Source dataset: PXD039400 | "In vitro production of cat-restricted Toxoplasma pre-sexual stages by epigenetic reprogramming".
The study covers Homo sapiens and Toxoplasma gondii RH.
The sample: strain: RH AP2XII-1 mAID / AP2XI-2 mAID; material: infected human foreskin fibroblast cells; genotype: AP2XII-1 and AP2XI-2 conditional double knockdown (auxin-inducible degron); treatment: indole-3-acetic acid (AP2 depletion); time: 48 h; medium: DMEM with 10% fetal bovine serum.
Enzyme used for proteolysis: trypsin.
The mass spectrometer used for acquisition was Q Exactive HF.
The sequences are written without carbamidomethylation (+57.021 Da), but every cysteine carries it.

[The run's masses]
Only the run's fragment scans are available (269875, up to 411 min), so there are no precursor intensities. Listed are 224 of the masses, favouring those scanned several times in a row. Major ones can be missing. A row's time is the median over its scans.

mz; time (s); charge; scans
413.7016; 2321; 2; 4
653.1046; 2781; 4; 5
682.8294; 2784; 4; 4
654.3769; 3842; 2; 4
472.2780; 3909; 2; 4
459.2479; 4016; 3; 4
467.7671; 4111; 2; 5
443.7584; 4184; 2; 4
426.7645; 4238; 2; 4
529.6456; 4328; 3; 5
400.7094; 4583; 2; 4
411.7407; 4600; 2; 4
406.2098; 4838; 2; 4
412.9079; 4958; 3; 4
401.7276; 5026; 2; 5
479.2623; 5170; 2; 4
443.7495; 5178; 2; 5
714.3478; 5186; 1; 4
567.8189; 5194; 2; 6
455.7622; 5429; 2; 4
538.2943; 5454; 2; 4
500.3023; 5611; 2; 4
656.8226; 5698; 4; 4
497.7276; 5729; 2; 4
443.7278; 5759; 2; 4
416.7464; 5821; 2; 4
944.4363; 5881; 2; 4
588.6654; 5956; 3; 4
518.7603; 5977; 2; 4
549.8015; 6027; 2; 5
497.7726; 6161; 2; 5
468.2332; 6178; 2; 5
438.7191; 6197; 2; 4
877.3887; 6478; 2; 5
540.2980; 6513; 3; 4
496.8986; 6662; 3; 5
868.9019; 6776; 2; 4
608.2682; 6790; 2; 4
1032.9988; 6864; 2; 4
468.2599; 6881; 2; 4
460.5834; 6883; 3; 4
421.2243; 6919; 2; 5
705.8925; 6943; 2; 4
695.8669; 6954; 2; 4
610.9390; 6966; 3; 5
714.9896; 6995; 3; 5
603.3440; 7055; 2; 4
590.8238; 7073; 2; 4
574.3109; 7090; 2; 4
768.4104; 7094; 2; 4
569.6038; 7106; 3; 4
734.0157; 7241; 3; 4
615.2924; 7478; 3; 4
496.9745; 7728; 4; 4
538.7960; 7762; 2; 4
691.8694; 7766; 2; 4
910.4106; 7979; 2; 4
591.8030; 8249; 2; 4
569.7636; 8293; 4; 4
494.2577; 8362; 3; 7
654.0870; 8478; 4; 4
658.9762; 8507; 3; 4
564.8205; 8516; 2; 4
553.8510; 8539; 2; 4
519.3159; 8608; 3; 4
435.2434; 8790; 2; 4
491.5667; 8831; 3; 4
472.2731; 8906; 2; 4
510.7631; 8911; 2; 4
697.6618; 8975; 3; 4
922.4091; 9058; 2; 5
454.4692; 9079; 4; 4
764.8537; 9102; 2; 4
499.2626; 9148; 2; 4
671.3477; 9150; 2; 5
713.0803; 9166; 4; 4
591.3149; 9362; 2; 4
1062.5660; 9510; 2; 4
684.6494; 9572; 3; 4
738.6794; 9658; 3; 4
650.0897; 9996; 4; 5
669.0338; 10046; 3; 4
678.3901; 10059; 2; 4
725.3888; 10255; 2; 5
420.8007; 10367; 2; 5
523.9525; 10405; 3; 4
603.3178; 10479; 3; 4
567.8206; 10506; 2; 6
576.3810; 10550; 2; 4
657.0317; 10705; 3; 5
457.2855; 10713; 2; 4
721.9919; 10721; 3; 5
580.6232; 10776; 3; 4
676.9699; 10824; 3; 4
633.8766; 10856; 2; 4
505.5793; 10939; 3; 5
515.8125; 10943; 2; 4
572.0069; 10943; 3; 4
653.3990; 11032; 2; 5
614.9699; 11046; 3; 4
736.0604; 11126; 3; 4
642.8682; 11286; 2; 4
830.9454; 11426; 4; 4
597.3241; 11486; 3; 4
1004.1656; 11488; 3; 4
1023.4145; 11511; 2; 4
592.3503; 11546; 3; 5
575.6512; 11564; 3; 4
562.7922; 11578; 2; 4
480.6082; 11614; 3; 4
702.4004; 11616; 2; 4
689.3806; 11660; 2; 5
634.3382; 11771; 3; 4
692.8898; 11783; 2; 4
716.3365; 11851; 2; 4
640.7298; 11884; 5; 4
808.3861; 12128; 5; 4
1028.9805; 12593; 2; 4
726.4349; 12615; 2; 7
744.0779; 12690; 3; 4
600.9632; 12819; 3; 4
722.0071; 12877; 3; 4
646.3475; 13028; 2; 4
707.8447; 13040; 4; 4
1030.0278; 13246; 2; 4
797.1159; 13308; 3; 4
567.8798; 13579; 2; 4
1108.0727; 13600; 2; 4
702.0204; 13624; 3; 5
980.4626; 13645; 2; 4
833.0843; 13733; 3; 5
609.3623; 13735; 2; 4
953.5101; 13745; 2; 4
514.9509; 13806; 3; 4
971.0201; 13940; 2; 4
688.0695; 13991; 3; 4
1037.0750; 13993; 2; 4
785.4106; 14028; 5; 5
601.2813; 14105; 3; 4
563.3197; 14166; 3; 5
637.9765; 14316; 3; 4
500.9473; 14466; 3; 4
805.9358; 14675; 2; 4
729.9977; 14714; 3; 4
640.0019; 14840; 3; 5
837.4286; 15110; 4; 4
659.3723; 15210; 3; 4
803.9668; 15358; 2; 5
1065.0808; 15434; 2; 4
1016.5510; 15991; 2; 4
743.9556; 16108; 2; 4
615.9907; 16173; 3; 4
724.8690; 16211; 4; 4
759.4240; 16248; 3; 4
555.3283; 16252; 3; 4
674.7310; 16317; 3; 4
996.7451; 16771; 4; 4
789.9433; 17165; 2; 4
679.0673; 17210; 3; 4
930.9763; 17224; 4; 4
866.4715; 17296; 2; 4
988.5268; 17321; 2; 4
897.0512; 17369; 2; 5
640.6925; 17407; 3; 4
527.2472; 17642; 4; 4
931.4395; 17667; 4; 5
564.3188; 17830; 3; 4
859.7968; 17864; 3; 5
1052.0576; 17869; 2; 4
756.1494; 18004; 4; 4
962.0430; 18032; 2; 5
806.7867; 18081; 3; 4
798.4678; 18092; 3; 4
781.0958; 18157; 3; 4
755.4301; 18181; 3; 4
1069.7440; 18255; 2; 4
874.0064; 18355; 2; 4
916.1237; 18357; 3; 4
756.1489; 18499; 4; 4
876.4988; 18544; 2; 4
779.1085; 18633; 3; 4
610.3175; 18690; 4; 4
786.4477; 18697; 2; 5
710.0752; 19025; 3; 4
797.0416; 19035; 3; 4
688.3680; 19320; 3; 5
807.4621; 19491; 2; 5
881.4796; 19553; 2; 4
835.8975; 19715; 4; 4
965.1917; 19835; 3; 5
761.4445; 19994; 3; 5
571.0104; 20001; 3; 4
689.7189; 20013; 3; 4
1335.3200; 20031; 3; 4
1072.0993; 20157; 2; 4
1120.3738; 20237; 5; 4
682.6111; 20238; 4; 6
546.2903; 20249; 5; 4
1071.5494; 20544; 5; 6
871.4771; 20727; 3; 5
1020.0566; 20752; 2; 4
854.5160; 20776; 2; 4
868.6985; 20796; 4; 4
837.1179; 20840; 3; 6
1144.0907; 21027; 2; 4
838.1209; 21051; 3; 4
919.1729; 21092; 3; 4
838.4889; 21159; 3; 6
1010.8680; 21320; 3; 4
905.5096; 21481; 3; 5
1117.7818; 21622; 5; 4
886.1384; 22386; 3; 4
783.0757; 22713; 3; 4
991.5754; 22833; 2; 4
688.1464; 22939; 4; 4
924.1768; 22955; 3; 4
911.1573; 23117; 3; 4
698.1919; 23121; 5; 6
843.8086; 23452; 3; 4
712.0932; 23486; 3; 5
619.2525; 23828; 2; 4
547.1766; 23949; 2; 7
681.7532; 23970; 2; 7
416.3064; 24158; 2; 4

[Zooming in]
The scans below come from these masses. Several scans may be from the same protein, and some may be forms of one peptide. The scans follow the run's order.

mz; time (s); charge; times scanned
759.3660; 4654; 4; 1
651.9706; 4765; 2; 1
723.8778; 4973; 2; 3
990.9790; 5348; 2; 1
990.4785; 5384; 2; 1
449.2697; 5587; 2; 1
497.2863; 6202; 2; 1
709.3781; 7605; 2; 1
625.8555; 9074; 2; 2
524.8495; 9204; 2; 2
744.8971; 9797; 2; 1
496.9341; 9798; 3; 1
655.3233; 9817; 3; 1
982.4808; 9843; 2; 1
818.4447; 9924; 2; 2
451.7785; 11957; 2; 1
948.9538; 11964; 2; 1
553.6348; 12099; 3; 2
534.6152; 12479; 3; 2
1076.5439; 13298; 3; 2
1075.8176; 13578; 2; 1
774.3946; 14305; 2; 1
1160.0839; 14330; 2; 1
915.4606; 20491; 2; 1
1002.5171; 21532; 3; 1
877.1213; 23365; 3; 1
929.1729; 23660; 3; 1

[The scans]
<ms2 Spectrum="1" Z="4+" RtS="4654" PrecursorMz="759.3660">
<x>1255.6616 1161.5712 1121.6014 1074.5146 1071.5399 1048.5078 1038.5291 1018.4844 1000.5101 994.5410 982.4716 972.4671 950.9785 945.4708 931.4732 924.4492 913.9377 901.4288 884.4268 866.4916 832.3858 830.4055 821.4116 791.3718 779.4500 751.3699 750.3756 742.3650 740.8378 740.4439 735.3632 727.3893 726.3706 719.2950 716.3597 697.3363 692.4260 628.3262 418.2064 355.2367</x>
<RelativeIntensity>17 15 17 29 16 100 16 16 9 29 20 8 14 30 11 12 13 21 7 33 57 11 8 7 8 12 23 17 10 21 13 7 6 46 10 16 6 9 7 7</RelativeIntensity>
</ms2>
Best candidate: KSEAEVADAVAHADAHTEKEIIGEDGEGR - good, 90%
Assigned peaks: y_4 (418.2064), y_7 (719.2950), y_8 (832.3858), y_9 (945.4708), y_10 (1074.5146), y_17²⁺ (913.9377), y_18²⁺ (982.4716), b_8 (830.4055), b_9 (901.4288), b_10 (1000.5101), b_11 (1071.5399), b_20³⁺ (697.3363), b_19-NH3²⁺ (972.4671)

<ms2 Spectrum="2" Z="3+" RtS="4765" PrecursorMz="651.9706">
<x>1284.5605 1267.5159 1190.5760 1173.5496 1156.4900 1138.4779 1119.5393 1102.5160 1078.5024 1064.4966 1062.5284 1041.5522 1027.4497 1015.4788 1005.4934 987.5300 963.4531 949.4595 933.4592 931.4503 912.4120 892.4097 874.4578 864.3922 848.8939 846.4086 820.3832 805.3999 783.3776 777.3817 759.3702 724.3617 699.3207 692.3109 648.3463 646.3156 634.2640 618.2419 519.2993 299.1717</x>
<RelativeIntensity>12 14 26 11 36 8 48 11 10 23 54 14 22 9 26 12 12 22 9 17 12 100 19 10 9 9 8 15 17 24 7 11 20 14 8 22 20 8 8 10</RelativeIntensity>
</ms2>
Best candidate: AWAEVLQEDEHGAGEAGGK - good, 90%
Assigned peaks: y_8 (646.3156), y_9 (783.3776), y_10 (912.4120), y_11 (1027.4497), y_12 (1156.4900), y_13 (1284.5605), y_14²⁺ (699.3207), y_17²⁺ (848.8939), y_12-H2O (1138.4779), y_13-NH3 (1267.5159), y_13-NH3²⁺ (634.2640)
Apparently also in the isolation window: LANIDEEMLQK, charge 2, m/z 652.33; its peaks: b_3 (299.1717), y_4 (519.2993), y_6 (777.3817), y_7 (892.4097), y_8 (1005.4934), y_9 (1119.5393), y_10 (1190.5760)

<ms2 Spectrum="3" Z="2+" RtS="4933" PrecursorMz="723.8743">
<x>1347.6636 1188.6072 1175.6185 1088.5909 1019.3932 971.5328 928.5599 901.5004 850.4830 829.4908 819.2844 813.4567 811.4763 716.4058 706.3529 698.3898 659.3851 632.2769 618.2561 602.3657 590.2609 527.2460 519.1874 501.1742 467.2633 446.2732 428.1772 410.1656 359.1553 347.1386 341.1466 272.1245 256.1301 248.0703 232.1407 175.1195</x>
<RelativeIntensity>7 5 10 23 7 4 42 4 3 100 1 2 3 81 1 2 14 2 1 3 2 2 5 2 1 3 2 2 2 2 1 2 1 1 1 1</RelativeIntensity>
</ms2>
Best candidate: VGDSCVLGGGVTIGR - firm, 99%
Assigned peaks: y_1 (175.1195), y_2 (232.1407), y_4 (446.2732), y_6 (602.3657), y_7 (659.3851), y_8 (716.4058), y_9 (829.4908), y_10 (928.5599), y_11 (1088.5909), y_12 (1175.6185), y_14 (1347.6636), b_3 (272.1245), b_4 (359.1553), b_5 (519.1874), b_6 (618.2561), y_8-H2O (698.3898), y_9-H2O (811.4763), b_4-H2O (341.1466), b_5-H2O (501.1742), a_6 (590.2609), internal SC (248.0703), internal SCV (347.1386)

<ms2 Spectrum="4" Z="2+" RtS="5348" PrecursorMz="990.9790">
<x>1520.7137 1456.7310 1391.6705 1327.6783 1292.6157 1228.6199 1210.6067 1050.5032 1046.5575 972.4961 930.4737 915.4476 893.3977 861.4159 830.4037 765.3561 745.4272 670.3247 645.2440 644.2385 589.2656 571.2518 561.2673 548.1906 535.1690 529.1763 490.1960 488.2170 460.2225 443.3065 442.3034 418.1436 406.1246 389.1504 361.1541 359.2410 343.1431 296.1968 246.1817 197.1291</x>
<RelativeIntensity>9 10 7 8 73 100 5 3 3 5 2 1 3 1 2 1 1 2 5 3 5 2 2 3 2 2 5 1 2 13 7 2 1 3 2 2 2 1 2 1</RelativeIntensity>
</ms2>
Best candidate: VTCVEVPTTVESM[+15.9949]GDALR at M+1 - good, 90%
Assigned peaks: y_3 (359.2410), y_7 (765.3561), y_12 (1292.6157), y_14 (1520.7137), b_3 (361.1541), b_4 (460.2225), b_5 (589.2656), y_8-CH4SO (830.4037), y_12-CH4SO (1228.6199), y_13-CH4SO (1327.6783), y_14-CH4SO (1456.7310), b_3-H2O (343.1431), b_5-H2O (571.2518), b_6-H2O (670.3247), a_5 (561.2673), internal CVE (389.1504), internal CVEV (488.2170), internal TCVE (490.1960)

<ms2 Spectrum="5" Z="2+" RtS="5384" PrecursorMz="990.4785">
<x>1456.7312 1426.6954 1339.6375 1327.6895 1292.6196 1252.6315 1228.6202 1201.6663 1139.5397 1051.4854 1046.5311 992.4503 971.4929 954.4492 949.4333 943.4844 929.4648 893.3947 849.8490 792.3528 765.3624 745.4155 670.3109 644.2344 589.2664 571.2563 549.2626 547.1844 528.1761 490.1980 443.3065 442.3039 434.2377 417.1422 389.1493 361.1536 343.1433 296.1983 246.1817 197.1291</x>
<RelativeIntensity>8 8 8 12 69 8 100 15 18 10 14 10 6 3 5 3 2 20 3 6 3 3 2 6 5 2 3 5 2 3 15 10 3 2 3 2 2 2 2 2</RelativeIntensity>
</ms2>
Best candidate: VTCVEVPTTVESM[+15.9949]GDALR - tentative, 60%; something unlisted - tentative, 40%
Assigned peaks: y_7 (765.3624), y_12 (1292.6196), b_3 (361.1536), b_5 (589.2664), y_9-CH4SO (929.4648), y_12-CH4SO (1228.6202), y_13-CH4SO (1327.6895), y_14-CH4SO (1456.7312), b_3-H2O (343.1433), b_5-H2O (571.2563), b_6-H2O (670.3109), internal CVE (389.1493), internal TCVE (490.1980)
Apparently also in the isolation window: ATYGCSSLFVTGADDGTTR, charge 2, m/z 989.95; its peaks: y_4 (434.2377), y_5 (549.2626), y_8 (792.3528), y_9 (893.3947), y_11 (1139.5397)

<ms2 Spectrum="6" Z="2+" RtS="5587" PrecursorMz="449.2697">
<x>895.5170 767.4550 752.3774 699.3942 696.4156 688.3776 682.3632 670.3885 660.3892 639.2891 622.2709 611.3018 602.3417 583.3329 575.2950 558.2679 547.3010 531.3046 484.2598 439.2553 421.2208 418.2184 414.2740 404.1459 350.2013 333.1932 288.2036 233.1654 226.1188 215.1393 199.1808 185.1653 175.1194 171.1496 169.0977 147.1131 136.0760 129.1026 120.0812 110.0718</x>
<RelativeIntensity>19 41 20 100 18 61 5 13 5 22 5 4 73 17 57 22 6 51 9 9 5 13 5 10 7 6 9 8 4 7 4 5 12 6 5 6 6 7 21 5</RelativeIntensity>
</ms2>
Best candidate: VVPALGWR - firm, 99%
Assigned peaks: y_1 (175.1194), y_3 (418.2184), y_4 (531.3046), y_5 (602.3417), y_6 (699.3942), y_6²⁺ (350.2013), y_6-NH3 (682.3632), a_2 (171.1496)

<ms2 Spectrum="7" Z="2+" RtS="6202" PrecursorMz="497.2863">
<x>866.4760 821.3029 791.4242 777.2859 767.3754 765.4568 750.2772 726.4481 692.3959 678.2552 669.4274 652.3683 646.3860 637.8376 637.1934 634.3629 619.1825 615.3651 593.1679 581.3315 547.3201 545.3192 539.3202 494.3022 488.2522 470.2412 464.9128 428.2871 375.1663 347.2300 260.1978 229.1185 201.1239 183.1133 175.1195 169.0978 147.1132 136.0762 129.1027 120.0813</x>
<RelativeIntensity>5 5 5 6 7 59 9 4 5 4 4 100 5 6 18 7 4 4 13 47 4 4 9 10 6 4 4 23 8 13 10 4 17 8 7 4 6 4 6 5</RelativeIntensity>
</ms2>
Best candidate: EVIASFSLK - firm, 99%
Assigned peaks: y_1 (147.1132), y_2 (260.1978), y_3 (347.2300), y_4 (494.3022), y_5 (581.3315), y_6 (652.3683), y_7 (765.4568), b_2 (229.1185), y_1-H2O (129.1027), y_6-H2O (634.3629), a_2 (201.1239), imm F (120.0813)

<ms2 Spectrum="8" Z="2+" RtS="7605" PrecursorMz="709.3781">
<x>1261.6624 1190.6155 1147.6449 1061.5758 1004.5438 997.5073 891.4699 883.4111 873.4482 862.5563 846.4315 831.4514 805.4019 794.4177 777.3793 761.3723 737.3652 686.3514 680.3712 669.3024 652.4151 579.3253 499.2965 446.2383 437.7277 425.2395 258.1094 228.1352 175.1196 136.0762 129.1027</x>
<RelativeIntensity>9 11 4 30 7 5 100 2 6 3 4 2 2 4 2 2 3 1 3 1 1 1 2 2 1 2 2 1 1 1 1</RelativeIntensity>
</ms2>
Best candidate: GVAEGLPNTFLGSR - firm, 99%
Assigned peaks: y_1 (175.1196), y_5 (579.3253), y_6 (680.3712), y_7 (794.4177), y_8 (891.4699), y_8²⁺ (446.2383), y_9 (1004.5438), y_10 (1061.5758), y_11 (1190.6155), y_12 (1261.6624), b_3 (228.1352), y_8-NH3²⁺ (437.7277), a_2 (129.1027), internal AEG (258.1094)

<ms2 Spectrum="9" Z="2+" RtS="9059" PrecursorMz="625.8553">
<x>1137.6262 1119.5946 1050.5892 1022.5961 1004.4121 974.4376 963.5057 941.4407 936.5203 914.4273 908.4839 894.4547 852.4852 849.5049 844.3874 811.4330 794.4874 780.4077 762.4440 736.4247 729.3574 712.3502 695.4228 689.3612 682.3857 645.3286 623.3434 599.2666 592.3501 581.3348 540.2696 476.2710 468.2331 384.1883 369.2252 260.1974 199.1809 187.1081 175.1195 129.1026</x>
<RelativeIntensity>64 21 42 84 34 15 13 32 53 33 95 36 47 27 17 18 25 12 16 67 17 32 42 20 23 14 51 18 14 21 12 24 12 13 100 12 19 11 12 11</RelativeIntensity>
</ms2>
Best candidate: ISNSLLFTDIK - firm, 99%
Assigned peaks: y_2 (260.1974), y_4 (476.2710), y_5 (623.3434), y_6 (736.4247), y_7 (849.5049), y_9 (1050.5892), y_10 (1137.6262), y_1-H2O (129.1026), y_10-H2O (1119.5946), b_4-H2O (384.1883)

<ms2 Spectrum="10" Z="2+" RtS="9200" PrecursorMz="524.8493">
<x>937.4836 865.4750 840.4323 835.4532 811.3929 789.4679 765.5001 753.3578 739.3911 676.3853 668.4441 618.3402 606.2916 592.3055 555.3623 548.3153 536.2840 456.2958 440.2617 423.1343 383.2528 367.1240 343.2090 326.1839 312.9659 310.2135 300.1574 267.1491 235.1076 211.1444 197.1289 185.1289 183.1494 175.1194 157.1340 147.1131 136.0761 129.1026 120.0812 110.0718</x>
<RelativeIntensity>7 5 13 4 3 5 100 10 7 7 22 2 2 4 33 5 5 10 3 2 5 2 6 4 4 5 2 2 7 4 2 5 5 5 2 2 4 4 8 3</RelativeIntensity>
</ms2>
Best candidate: LAVPLVIPAR - firm, 99%
Assigned peaks: y_1 (175.1194), y_3 (343.2090), y_4 (456.2958), y_5 (555.3623), y_6 (668.4441), y_7 (765.5001), y_7²⁺ (383.2528), b_2 (185.1289), y_3-NH3 (326.1839), a_2 (157.1340), internal PL-CO (183.1494), internal VP (197.1289), internal PL (211.1444), internal VPL (310.2135)

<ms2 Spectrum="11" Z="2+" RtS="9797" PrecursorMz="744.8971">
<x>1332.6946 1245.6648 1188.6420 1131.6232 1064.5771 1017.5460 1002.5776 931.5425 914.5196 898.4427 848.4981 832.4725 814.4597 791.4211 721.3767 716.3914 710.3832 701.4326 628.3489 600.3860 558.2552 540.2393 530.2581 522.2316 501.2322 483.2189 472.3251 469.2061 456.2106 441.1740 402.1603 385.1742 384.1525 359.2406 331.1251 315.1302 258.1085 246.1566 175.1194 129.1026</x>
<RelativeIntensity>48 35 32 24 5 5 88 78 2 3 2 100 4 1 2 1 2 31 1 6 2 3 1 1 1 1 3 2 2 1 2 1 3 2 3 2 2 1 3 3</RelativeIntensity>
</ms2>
Best candidate: GVSGGEAVMTQLLAR - firm, 99%
Assigned peaks: y_1 (175.1194), y_2 (246.1566), y_3 (359.2406), y_4 (472.3251), y_5 (600.3860), y_6 (701.4326), y_7 (832.4725), y_8 (931.5425), y_9 (1002.5776), y_10 (1131.6232), y_11 (1188.6420), y_12 (1245.6648), y_13 (1332.6946), y_14²⁺ (716.3914), b_7 (558.2552), y_7-H2O (814.4597), y_8-NH3 (914.5196), b_6-H2O (469.2061), b_7-H2O (540.2393), a_2 (129.1026), a_7 (530.2581), internal GEA (258.1085), internal GGEA (315.1302), internal SGGE (331.1251)

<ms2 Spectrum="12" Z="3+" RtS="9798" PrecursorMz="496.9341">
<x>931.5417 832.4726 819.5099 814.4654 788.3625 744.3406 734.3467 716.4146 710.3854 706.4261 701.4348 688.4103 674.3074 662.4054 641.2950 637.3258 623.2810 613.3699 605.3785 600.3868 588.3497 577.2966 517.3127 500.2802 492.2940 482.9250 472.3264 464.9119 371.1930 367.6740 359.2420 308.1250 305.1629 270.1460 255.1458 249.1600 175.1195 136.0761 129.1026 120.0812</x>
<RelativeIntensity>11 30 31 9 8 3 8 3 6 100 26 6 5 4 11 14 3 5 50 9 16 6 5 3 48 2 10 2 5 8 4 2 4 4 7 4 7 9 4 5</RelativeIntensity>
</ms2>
Same neutral mass as scan 11, in a different charge state and at about the same time. Recurring here: scan 11's y_1, y_3, y_4, y_5, y_6, y_7 and y_8.
Best candidate: GVSGGEAVMTQLLAR - firm, 99%
Assigned peaks: y_1 (175.1195), y_3 (359.2420), y_4 (472.3264), y_5 (600.3868), y_6 (701.4348), y_7 (832.4726), y_8 (931.5417), b_9 (788.3625), y_7-H2O (814.4654), a_2 (129.1026)

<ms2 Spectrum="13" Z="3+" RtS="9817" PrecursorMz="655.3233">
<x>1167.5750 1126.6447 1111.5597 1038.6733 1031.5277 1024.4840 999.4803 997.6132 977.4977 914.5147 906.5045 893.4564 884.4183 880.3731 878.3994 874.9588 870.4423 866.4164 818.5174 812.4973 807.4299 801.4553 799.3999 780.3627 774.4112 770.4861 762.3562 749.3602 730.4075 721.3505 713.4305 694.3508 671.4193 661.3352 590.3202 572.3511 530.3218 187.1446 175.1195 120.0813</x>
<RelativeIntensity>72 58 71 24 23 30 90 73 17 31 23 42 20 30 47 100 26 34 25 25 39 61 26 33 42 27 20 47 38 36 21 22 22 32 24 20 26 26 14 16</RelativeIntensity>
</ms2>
Best candidate: VTCVEVPTTVESMGDALR - tentative, 60%; something unlisted - tentative, 40%
Assigned peaks: y_1 (175.1195), y_7 (749.3602), y_8 (878.3994)

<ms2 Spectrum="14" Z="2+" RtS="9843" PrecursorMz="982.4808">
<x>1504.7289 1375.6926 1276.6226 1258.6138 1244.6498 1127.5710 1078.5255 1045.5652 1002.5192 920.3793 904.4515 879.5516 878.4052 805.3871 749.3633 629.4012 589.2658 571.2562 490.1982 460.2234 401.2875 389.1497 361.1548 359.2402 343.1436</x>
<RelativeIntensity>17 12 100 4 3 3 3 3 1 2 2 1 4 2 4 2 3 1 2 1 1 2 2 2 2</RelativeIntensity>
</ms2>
Best candidate: VTCVEVPTTVESMGDALR - good, 90%
Assigned peaks: y_3 (359.2402), y_7 (749.3633), y_8 (878.4052), y_10 (1078.5255), y_12 (1276.6226), y_13 (1375.6926), y_14 (1504.7289), b_3 (361.1548), b_4 (460.2234), b_5 (589.2658), y_12-H2O (1258.6138), b_3-H2O (343.1436), b_5-H2O (571.2562), internal CVE (389.1497), internal TCVE (490.1982)

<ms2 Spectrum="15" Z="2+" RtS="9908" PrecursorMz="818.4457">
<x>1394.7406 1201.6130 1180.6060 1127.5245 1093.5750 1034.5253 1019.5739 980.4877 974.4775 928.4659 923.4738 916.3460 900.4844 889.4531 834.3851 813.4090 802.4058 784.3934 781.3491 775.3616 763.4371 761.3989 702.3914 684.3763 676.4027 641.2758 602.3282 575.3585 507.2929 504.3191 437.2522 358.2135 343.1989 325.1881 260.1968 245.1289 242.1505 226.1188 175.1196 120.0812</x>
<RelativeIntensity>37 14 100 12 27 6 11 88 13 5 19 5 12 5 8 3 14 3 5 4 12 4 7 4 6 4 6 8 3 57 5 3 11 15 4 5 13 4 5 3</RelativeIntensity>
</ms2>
Best candidate: LQTISLGCSTAPFIK - firm, 99%
Assigned peaks: y_2 (260.1968), y_4 (504.3191), y_5 (575.3585), y_6 (676.4027), y_7 (763.4371), y_8 (923.4738), y_9 (980.4877), y_10 (1093.5750), y_11 (1180.6060), y_13 (1394.7406), b_2 (242.1505), b_3 (343.1989), b_3-H2O (325.1881), internal PF (245.1289), internal PFI (358.2135), imm F (120.0812)

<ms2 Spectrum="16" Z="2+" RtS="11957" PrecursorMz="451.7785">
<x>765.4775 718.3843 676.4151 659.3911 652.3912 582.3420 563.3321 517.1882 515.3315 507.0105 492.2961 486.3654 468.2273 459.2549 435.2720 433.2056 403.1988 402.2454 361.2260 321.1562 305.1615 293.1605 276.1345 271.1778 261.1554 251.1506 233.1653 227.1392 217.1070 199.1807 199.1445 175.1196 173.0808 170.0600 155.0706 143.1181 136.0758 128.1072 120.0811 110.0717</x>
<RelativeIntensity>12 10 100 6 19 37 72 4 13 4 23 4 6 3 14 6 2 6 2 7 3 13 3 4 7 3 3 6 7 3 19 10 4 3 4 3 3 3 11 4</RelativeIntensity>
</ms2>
Best candidate: HLAHRLR - good, 90%
Assigned peaks: y_1 (175.1196), y_5 (652.3912), y_6 (765.4775), b_2 (251.1506), b_4 (459.2549), y_2-NH3 (271.1778), imm H (110.0717)

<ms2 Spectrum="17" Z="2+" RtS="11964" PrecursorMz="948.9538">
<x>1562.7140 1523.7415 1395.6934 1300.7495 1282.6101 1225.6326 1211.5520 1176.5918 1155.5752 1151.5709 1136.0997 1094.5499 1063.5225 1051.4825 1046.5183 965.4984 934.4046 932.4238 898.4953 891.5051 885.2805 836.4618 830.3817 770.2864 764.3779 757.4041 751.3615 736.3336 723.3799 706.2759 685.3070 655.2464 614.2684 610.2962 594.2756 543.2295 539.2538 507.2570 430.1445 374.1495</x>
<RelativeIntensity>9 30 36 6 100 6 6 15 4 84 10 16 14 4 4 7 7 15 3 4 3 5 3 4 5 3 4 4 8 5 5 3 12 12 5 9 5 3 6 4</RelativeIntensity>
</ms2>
Best candidate: NMQQLMGEELLASYNR - firm, 99%
Assigned peaks: y_4 (539.2538), y_5 (610.2962), y_6 (723.3799), y_7 (836.4618), y_8 (965.4984), y_9 (1094.5499), y_10 (1151.5709), y_11 (1282.6101), y_12 (1395.6934), y_13 (1523.7415), b_3 (374.1495)

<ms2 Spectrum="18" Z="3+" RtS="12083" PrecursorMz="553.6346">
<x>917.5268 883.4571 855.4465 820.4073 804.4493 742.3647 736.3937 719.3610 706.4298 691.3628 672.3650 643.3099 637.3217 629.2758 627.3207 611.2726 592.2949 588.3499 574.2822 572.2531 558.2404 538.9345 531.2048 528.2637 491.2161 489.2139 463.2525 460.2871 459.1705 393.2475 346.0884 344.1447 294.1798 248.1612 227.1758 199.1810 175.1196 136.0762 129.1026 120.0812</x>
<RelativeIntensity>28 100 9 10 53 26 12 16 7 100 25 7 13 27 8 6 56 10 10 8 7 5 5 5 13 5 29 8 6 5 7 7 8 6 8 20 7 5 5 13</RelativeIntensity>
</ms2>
Best candidate: LLDDDVALLVESQTK - firm, 99%
Assigned peaks: y_2 (248.1612), y_4 (463.2525), y_5 (592.2949), y_6 (691.3628), y_7 (804.4493), y_8 (917.5268), b_2 (227.1758), b_5 (572.2531), b_7 (742.3647), b_8 (855.4465), y_1-H2O (129.1026), y_5-H2O (574.2822), a_2 (199.1810), internal LDD (344.1447), internal DDD (346.0884), internal LDDD (459.1705)

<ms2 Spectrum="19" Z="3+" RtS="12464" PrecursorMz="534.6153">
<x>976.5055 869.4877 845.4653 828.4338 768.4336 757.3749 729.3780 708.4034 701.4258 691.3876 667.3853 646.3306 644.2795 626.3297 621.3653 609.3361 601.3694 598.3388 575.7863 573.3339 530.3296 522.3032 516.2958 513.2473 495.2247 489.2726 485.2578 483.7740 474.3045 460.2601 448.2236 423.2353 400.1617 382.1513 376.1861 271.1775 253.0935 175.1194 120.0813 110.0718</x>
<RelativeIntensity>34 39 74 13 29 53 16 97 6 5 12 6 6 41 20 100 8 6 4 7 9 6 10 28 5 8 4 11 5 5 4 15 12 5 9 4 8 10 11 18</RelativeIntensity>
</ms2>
Best candidate: HDFLLMHVSSFIR - firm, 99%
Assigned peaks: y_1 (175.1194), y_4 (522.3032), y_5 (609.3361), y_6 (708.4034), y_7 (845.4653), y_7²⁺ (423.2353), y_8 (976.5055), b_2 (253.0935), b_3 (400.1617), b_4 (513.2473), b_5 (626.3297), b_6 (757.3749), y_2-NH3 (271.1775), y_7-NH3 (828.4338), b_3-H2O (382.1513), a_5 (598.3388), a_6 (729.3780), internal DFL (376.1861), internal DFLL (489.2726), imm H (110.0718), imm F (120.0813)

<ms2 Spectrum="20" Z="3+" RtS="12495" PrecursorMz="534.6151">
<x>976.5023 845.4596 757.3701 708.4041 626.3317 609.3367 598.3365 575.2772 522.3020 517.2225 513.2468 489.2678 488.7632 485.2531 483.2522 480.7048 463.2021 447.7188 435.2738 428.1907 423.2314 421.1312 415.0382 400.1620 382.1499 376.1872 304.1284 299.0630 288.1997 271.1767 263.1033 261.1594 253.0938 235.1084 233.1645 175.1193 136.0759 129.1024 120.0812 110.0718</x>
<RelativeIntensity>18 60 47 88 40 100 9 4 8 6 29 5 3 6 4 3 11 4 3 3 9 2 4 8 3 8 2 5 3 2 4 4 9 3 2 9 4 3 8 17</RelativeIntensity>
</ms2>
The same precursor as scan 19. Recurring here: scan 19's b_6, y_1, y_4, y_5, y_6, y_7, y_7²⁺ and y_8.
Best candidate: HDFLLMHVSSFIR - firm, 99%
Assigned peaks: y_1 (175.1193), y_2 (288.1997), y_3 (435.2738), y_4 (522.3020), y_5 (609.3367), y_6 (708.4041), y_7 (845.4596), y_7²⁺ (423.2314), y_8 (976.5023), b_2 (253.0938), b_3 (400.1620), b_4 (513.2468), b_5 (626.3317), b_6 (757.3701), b_7²⁺ (447.7188), y_2-NH3 (271.1767), b_3-H2O (382.1499), b_10-H2O²⁺ (575.2772), a_4 (485.2531), a_5 (598.3365), internal FL-CO (233.1645), internal SF (235.1084), internal FL (261.1594), internal DF (263.1033), internal DFL (376.1872), internal DFLL (489.2678), imm H (110.0718), imm F (120.0812)

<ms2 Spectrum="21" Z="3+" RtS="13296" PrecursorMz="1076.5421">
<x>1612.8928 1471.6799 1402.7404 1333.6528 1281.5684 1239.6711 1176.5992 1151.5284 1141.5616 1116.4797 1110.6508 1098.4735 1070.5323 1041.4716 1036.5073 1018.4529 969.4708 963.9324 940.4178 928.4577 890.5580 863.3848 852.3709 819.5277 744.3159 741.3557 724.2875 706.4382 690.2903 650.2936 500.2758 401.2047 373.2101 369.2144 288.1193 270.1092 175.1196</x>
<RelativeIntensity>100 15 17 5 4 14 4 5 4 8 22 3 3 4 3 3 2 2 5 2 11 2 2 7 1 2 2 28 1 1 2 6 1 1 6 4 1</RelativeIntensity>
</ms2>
Best candidate: [+27.9949]-TTGIVM[+15.9949]DSGDGVTHTVPIYEGYALPHAILR - tentative, 40%; something unlisted - tentative, 60%
Assigned peaks: y_1 (175.1196), y_6 (706.4382), y_7 (819.5277), y_8 (890.5580), y_10 (1110.6508), y_11 (1239.6711), y_12 (1402.7404), y_14 (1612.8928), b_3 (288.1193), b_4 (401.2047), b_5 (500.2758), b_3-H2O (270.1092), b_7-H2O (744.3159), a_4 (373.2101), p-H2O³⁺ (1070.5323)

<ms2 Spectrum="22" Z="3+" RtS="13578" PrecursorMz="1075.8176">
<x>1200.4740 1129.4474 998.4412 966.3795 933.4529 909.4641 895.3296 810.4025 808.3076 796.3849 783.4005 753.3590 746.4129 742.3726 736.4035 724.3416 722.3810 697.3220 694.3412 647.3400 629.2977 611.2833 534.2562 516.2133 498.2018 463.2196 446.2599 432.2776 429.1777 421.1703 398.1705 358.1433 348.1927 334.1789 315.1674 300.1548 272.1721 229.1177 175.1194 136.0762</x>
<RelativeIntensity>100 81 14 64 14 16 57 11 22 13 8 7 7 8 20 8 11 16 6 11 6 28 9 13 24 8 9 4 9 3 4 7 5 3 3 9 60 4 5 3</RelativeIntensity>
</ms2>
Best candidate: LDAIYAYVLETQEGENDVAYASCCTDPR at M+2 - good, 85%; something unlisted - speculative, 15%
Assigned peaks: y_1 (175.1194), y_2 (272.1721), y_6 (808.3076), y_7 (895.3296), y_8 (966.3795), y_9 (1129.4474), y_10 (1200.4740), b_2 (229.1177), b_3 (300.1548), b_6 (647.3400), b_7 (810.4025), b_8 (909.4641), internal AYV (334.1789), internal AIY (348.1927), internal YAY (398.1705), internal DAIY (463.2196), imm Y (136.0762)

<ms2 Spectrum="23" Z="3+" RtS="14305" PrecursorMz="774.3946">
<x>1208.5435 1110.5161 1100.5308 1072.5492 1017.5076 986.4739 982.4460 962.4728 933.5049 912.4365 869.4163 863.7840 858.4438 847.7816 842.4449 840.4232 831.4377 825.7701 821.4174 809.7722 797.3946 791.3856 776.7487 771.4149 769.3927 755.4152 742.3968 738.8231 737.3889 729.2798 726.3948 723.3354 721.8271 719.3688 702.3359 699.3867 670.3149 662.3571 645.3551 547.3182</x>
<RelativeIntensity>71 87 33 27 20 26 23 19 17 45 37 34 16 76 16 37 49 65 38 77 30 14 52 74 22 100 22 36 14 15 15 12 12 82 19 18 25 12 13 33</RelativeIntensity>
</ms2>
Best candidate: CELGPLVAIEDSTTIGDGTTIR at M+3 - good, 90%
Assigned peaks: y_5 (547.3182), y_6 (662.3571), y_7 (719.3688), y_9 (933.5049), b_6 (670.3149), b_7 (769.3927), b_8 (840.4232), y_7-NH3 (702.3359), y_10-NH3 (1017.5076)

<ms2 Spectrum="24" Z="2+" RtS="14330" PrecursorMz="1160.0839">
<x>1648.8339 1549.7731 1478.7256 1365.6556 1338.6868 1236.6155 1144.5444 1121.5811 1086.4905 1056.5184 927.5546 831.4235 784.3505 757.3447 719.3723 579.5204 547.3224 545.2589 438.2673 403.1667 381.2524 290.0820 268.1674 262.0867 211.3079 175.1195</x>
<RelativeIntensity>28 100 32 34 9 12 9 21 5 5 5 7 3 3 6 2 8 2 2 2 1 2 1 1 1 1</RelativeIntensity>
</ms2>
Best candidate: CELGPLVAIEDSTTIGDGTTIR at M+1 - firm, 99%
Assigned peaks: y_1 (175.1195), y_5 (547.3224), y_7 (719.3723), y_11 (1121.5811), y_12 (1236.6155), y_13 (1365.6556), y_14 (1478.7256), y_15 (1549.7731), y_16 (1648.8339), b_2 (290.0820), b_3 (403.1667), a_2 (262.0867), internal LGP (268.1674), internal LGPL (381.2524)

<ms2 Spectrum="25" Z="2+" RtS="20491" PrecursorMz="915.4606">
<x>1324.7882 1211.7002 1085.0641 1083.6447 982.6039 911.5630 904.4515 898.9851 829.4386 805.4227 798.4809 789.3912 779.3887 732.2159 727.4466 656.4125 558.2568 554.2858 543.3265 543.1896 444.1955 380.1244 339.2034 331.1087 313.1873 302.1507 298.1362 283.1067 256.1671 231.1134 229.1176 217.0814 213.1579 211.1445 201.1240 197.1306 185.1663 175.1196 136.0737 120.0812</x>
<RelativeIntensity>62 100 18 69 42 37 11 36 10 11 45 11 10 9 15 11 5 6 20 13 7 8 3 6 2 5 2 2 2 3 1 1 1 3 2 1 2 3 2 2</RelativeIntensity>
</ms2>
Best candidate: unidentified
Seems to contain ions of: FTALALQTALAALPSLAR, charge 2, m/z 914.54; its peaks: y_1 (175.1196), y_5 (543.3265), y_6 (656.4125), y_7 (727.4466), y_8 (798.4809), y_9 (911.5630), y_10 (982.6039), y_11 (1083.6447), y_13 (1324.7882)

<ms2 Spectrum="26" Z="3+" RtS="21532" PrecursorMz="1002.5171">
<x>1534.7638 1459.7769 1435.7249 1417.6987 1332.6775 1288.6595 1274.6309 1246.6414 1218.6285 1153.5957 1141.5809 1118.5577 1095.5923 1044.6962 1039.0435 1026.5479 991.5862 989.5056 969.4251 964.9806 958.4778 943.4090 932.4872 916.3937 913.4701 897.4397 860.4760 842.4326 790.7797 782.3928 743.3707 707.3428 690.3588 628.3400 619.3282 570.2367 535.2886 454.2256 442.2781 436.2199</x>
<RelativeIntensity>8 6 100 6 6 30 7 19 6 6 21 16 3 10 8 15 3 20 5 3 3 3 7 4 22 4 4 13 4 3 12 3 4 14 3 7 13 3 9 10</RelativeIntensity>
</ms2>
Best candidate: FVPDLEDIVNFEELVKEEGLAEETLK - good, 90%
Assigned peaks: y_5 (619.3282), y_6 (690.3588), y_8 (860.4760), y_9 (989.5056), y_10 (1118.5577), y_11 (1246.6414), y_16²⁺ (932.4872), y_18²⁺ (1039.0435), y_19²⁺ (1095.5923)

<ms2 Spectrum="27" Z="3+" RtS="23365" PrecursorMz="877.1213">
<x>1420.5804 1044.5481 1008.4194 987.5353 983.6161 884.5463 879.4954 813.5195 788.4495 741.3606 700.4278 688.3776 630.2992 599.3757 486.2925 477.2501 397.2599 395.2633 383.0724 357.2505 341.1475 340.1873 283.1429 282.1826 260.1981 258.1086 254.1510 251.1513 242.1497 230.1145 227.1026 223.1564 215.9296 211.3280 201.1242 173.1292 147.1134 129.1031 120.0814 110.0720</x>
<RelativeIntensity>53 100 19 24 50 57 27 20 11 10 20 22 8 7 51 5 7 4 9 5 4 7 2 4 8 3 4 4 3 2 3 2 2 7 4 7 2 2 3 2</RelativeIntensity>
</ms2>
Best candidate: GADEDTQFDCLPAILVALTLPELK - good, 90%
Assigned peaks: y_1 (147.1134), y_2 (260.1981), y_4 (486.2925), y_5 (599.3757), y_6 (700.4278), y_7 (813.5195), y_8 (884.5463), y_9 (983.6161), b_13 (1420.5804), y_1-H2O (129.1031), internal PE (227.1026), internal TQ (230.1145), internal LPA (282.1826), internal LPE (340.1873), imm F (120.0814)

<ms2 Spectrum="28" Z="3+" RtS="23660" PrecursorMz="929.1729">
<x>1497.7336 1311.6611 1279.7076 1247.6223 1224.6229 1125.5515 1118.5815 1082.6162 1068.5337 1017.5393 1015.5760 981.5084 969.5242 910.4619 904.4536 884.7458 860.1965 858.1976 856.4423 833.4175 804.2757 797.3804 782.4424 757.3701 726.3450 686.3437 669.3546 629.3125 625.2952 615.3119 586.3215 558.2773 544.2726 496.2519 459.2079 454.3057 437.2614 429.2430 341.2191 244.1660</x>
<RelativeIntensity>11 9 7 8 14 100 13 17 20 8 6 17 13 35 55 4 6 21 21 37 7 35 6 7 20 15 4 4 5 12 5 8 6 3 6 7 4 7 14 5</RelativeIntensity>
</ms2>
Best candidate: TDLEVAQVILPVFLETIAFAADGGAPK - firm, 99%
Assigned peaks: y_2 (244.1660), y_5 (429.2430), y_6 (544.2726), y_7 (615.3119), y_8 (686.3437), y_9 (833.4175), y_10 (904.4536), y_11 (1017.5393), y_12 (1118.5815), y_13 (1247.6223), b_4 (459.2079), b_5 (558.2773), b_6 (629.3125), b_7 (757.3701), b_8 (856.4423), b_9 (969.5242), b_10 (1082.6162), internal QVI (341.2191), internal QVIL (454.3057), internal PVFLE (586.3215)

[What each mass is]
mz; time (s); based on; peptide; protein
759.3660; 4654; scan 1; KSEAEVADAVAHADAHTEKEIIGEDGEGR; Putative eukaryotic initiation factor 2B epsilon subunit (A0A7J6K5L4)
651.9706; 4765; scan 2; AWAEVLQEDEHGAGEAGGK; Na /H antiporter, putative (A0A0F7UW89)
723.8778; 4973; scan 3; VGDSCVLGGGVTIGR; Putative eukaryotic initiation factor 2B epsilon subunit (A0A7J6K5L4)
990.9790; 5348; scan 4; VTCVEVPTTVESM[+15.9949]GDALR at M+1; Putative eukaryotic initiation factor 2B epsilon subunit (A0A7J6K5L4)
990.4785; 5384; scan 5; VTCVEVPTTVESM[+15.9949]GDALR (uncertain); Putative eukaryotic initiation factor 2B epsilon subunit (A0A7J6K5L4), if the peptide is right
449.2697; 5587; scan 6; VVPALGWR; Na /H antiporter, putative (A0A0F7UW89)
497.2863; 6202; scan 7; EVIASFSLK; Putative eukaryotic initiation factor 2B epsilon subunit (A0A7J6K5L4)
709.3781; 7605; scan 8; GVAEGLPNTFLGSR; Na /H antiporter, putative (A0A0F7UW89)
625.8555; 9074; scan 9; ISNSLLFTDIK; Putative eukaryotic initiation factor 2B epsilon subunit (A0A7J6K5L4)
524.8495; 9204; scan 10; LAVPLVIPAR; Na /H antiporter, putative (A0A0F7UW89)
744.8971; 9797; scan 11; GVSGGEAVMTQLLAR; Putative eukaryotic initiation factor 2B epsilon subunit (A0A7J6K5L4)
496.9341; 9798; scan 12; GVSGGEAVMTQLLAR; Putative eukaryotic initiation factor 2B epsilon subunit (A0A7J6K5L4)
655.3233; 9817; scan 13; VTCVEVPTTVESMGDALR (uncertain); Putative eukaryotic initiation factor 2B epsilon subunit (A0A7J6K5L4), if the peptide is right
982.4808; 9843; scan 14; VTCVEVPTTVESMGDALR; Putative eukaryotic initiation factor 2B epsilon subunit (A0A7J6K5L4)
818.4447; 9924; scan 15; LQTISLGCSTAPFIK; Putative eukaryotic initiation factor 2B epsilon subunit (A0A7J6K5L4)
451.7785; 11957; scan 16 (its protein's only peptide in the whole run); HLAHRLR; MBD1 (rests on one peptide)
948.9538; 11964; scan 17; NMQQLMGEELLASYNR; Na /H antiporter, putative (A0A0F7UW89)
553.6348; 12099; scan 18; LLDDDVALLVESQTK; Putative eukaryotic initiation factor 2B epsilon subunit (A0A7J6K5L4)
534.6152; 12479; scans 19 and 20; HDFLLMHVSSFIR; Putative eukaryotic initiation factor 2B epsilon subunit (A0A7J6K5L4)
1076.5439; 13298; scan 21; [+27.9949]-TTGIVM[+15.9949]DSGDGVTHTVPIYEGYALPHAILR (only a guess); ACTG1 (or a close relative), if the peptide is right
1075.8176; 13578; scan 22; LDAIYAYVLETQEGENDVAYASCCTDPR at M+2; Putative eukaryotic initiation factor 2B epsilon subunit (A0A7J6K5L4)
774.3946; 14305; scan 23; CELGPLVAIEDSTTIGDGTTIR at M+3; Putative eukaryotic initiation factor 2B epsilon subunit (A0A7J6K5L4)
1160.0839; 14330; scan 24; CELGPLVAIEDSTTIGDGTTIR at M+1; Putative eukaryotic initiation factor 2B epsilon subunit (A0A7J6K5L4)
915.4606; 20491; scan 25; unlabelled; -
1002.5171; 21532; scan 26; FVPDLEDIVNFEELVKEEGLAEETLK; WASHC4
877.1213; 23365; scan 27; GADEDTQFDCLPAILVALTLPELK; Putative eukaryotic initiation factor 2B epsilon subunit (A0A7J6K5L4)
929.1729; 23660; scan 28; TDLEVAQVILPVFLETIAFAADGGAPK; Putative eukaryotic initiation factor 2B epsilon subunit (A0A7J6K5L4)

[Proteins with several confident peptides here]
- Scans 1, 3, 4, 7, 9, 11, 12, 14, 15, 18, 19, 20, 22, 23, 24, 27 and 28: 13 peptides of Putative eukaryotic initiation factor 2B epsilon subunit (TGRH88_077840, A0A7J6K5L4, Toxoplasma gondii). These scans cover residues 50-73, 150-167, 177-189, 209-223, 232-255, 324-351, 402-423, 456-466, 473-487, 505-533, 545-559 and 642-668 of its 809 residues. Scans 5 and 13 may belong here too.
- Scans 2, 6, 8, 10 and 17: 5 peptides of Na /H antiporter, putative (BN1205_075040, A0A0F7UW89, Toxoplasma gondii). These scans cover residues 858-865, 1076-1089, 1416-1425, 1919-1937 and 2024-2039 of its 2288 residues.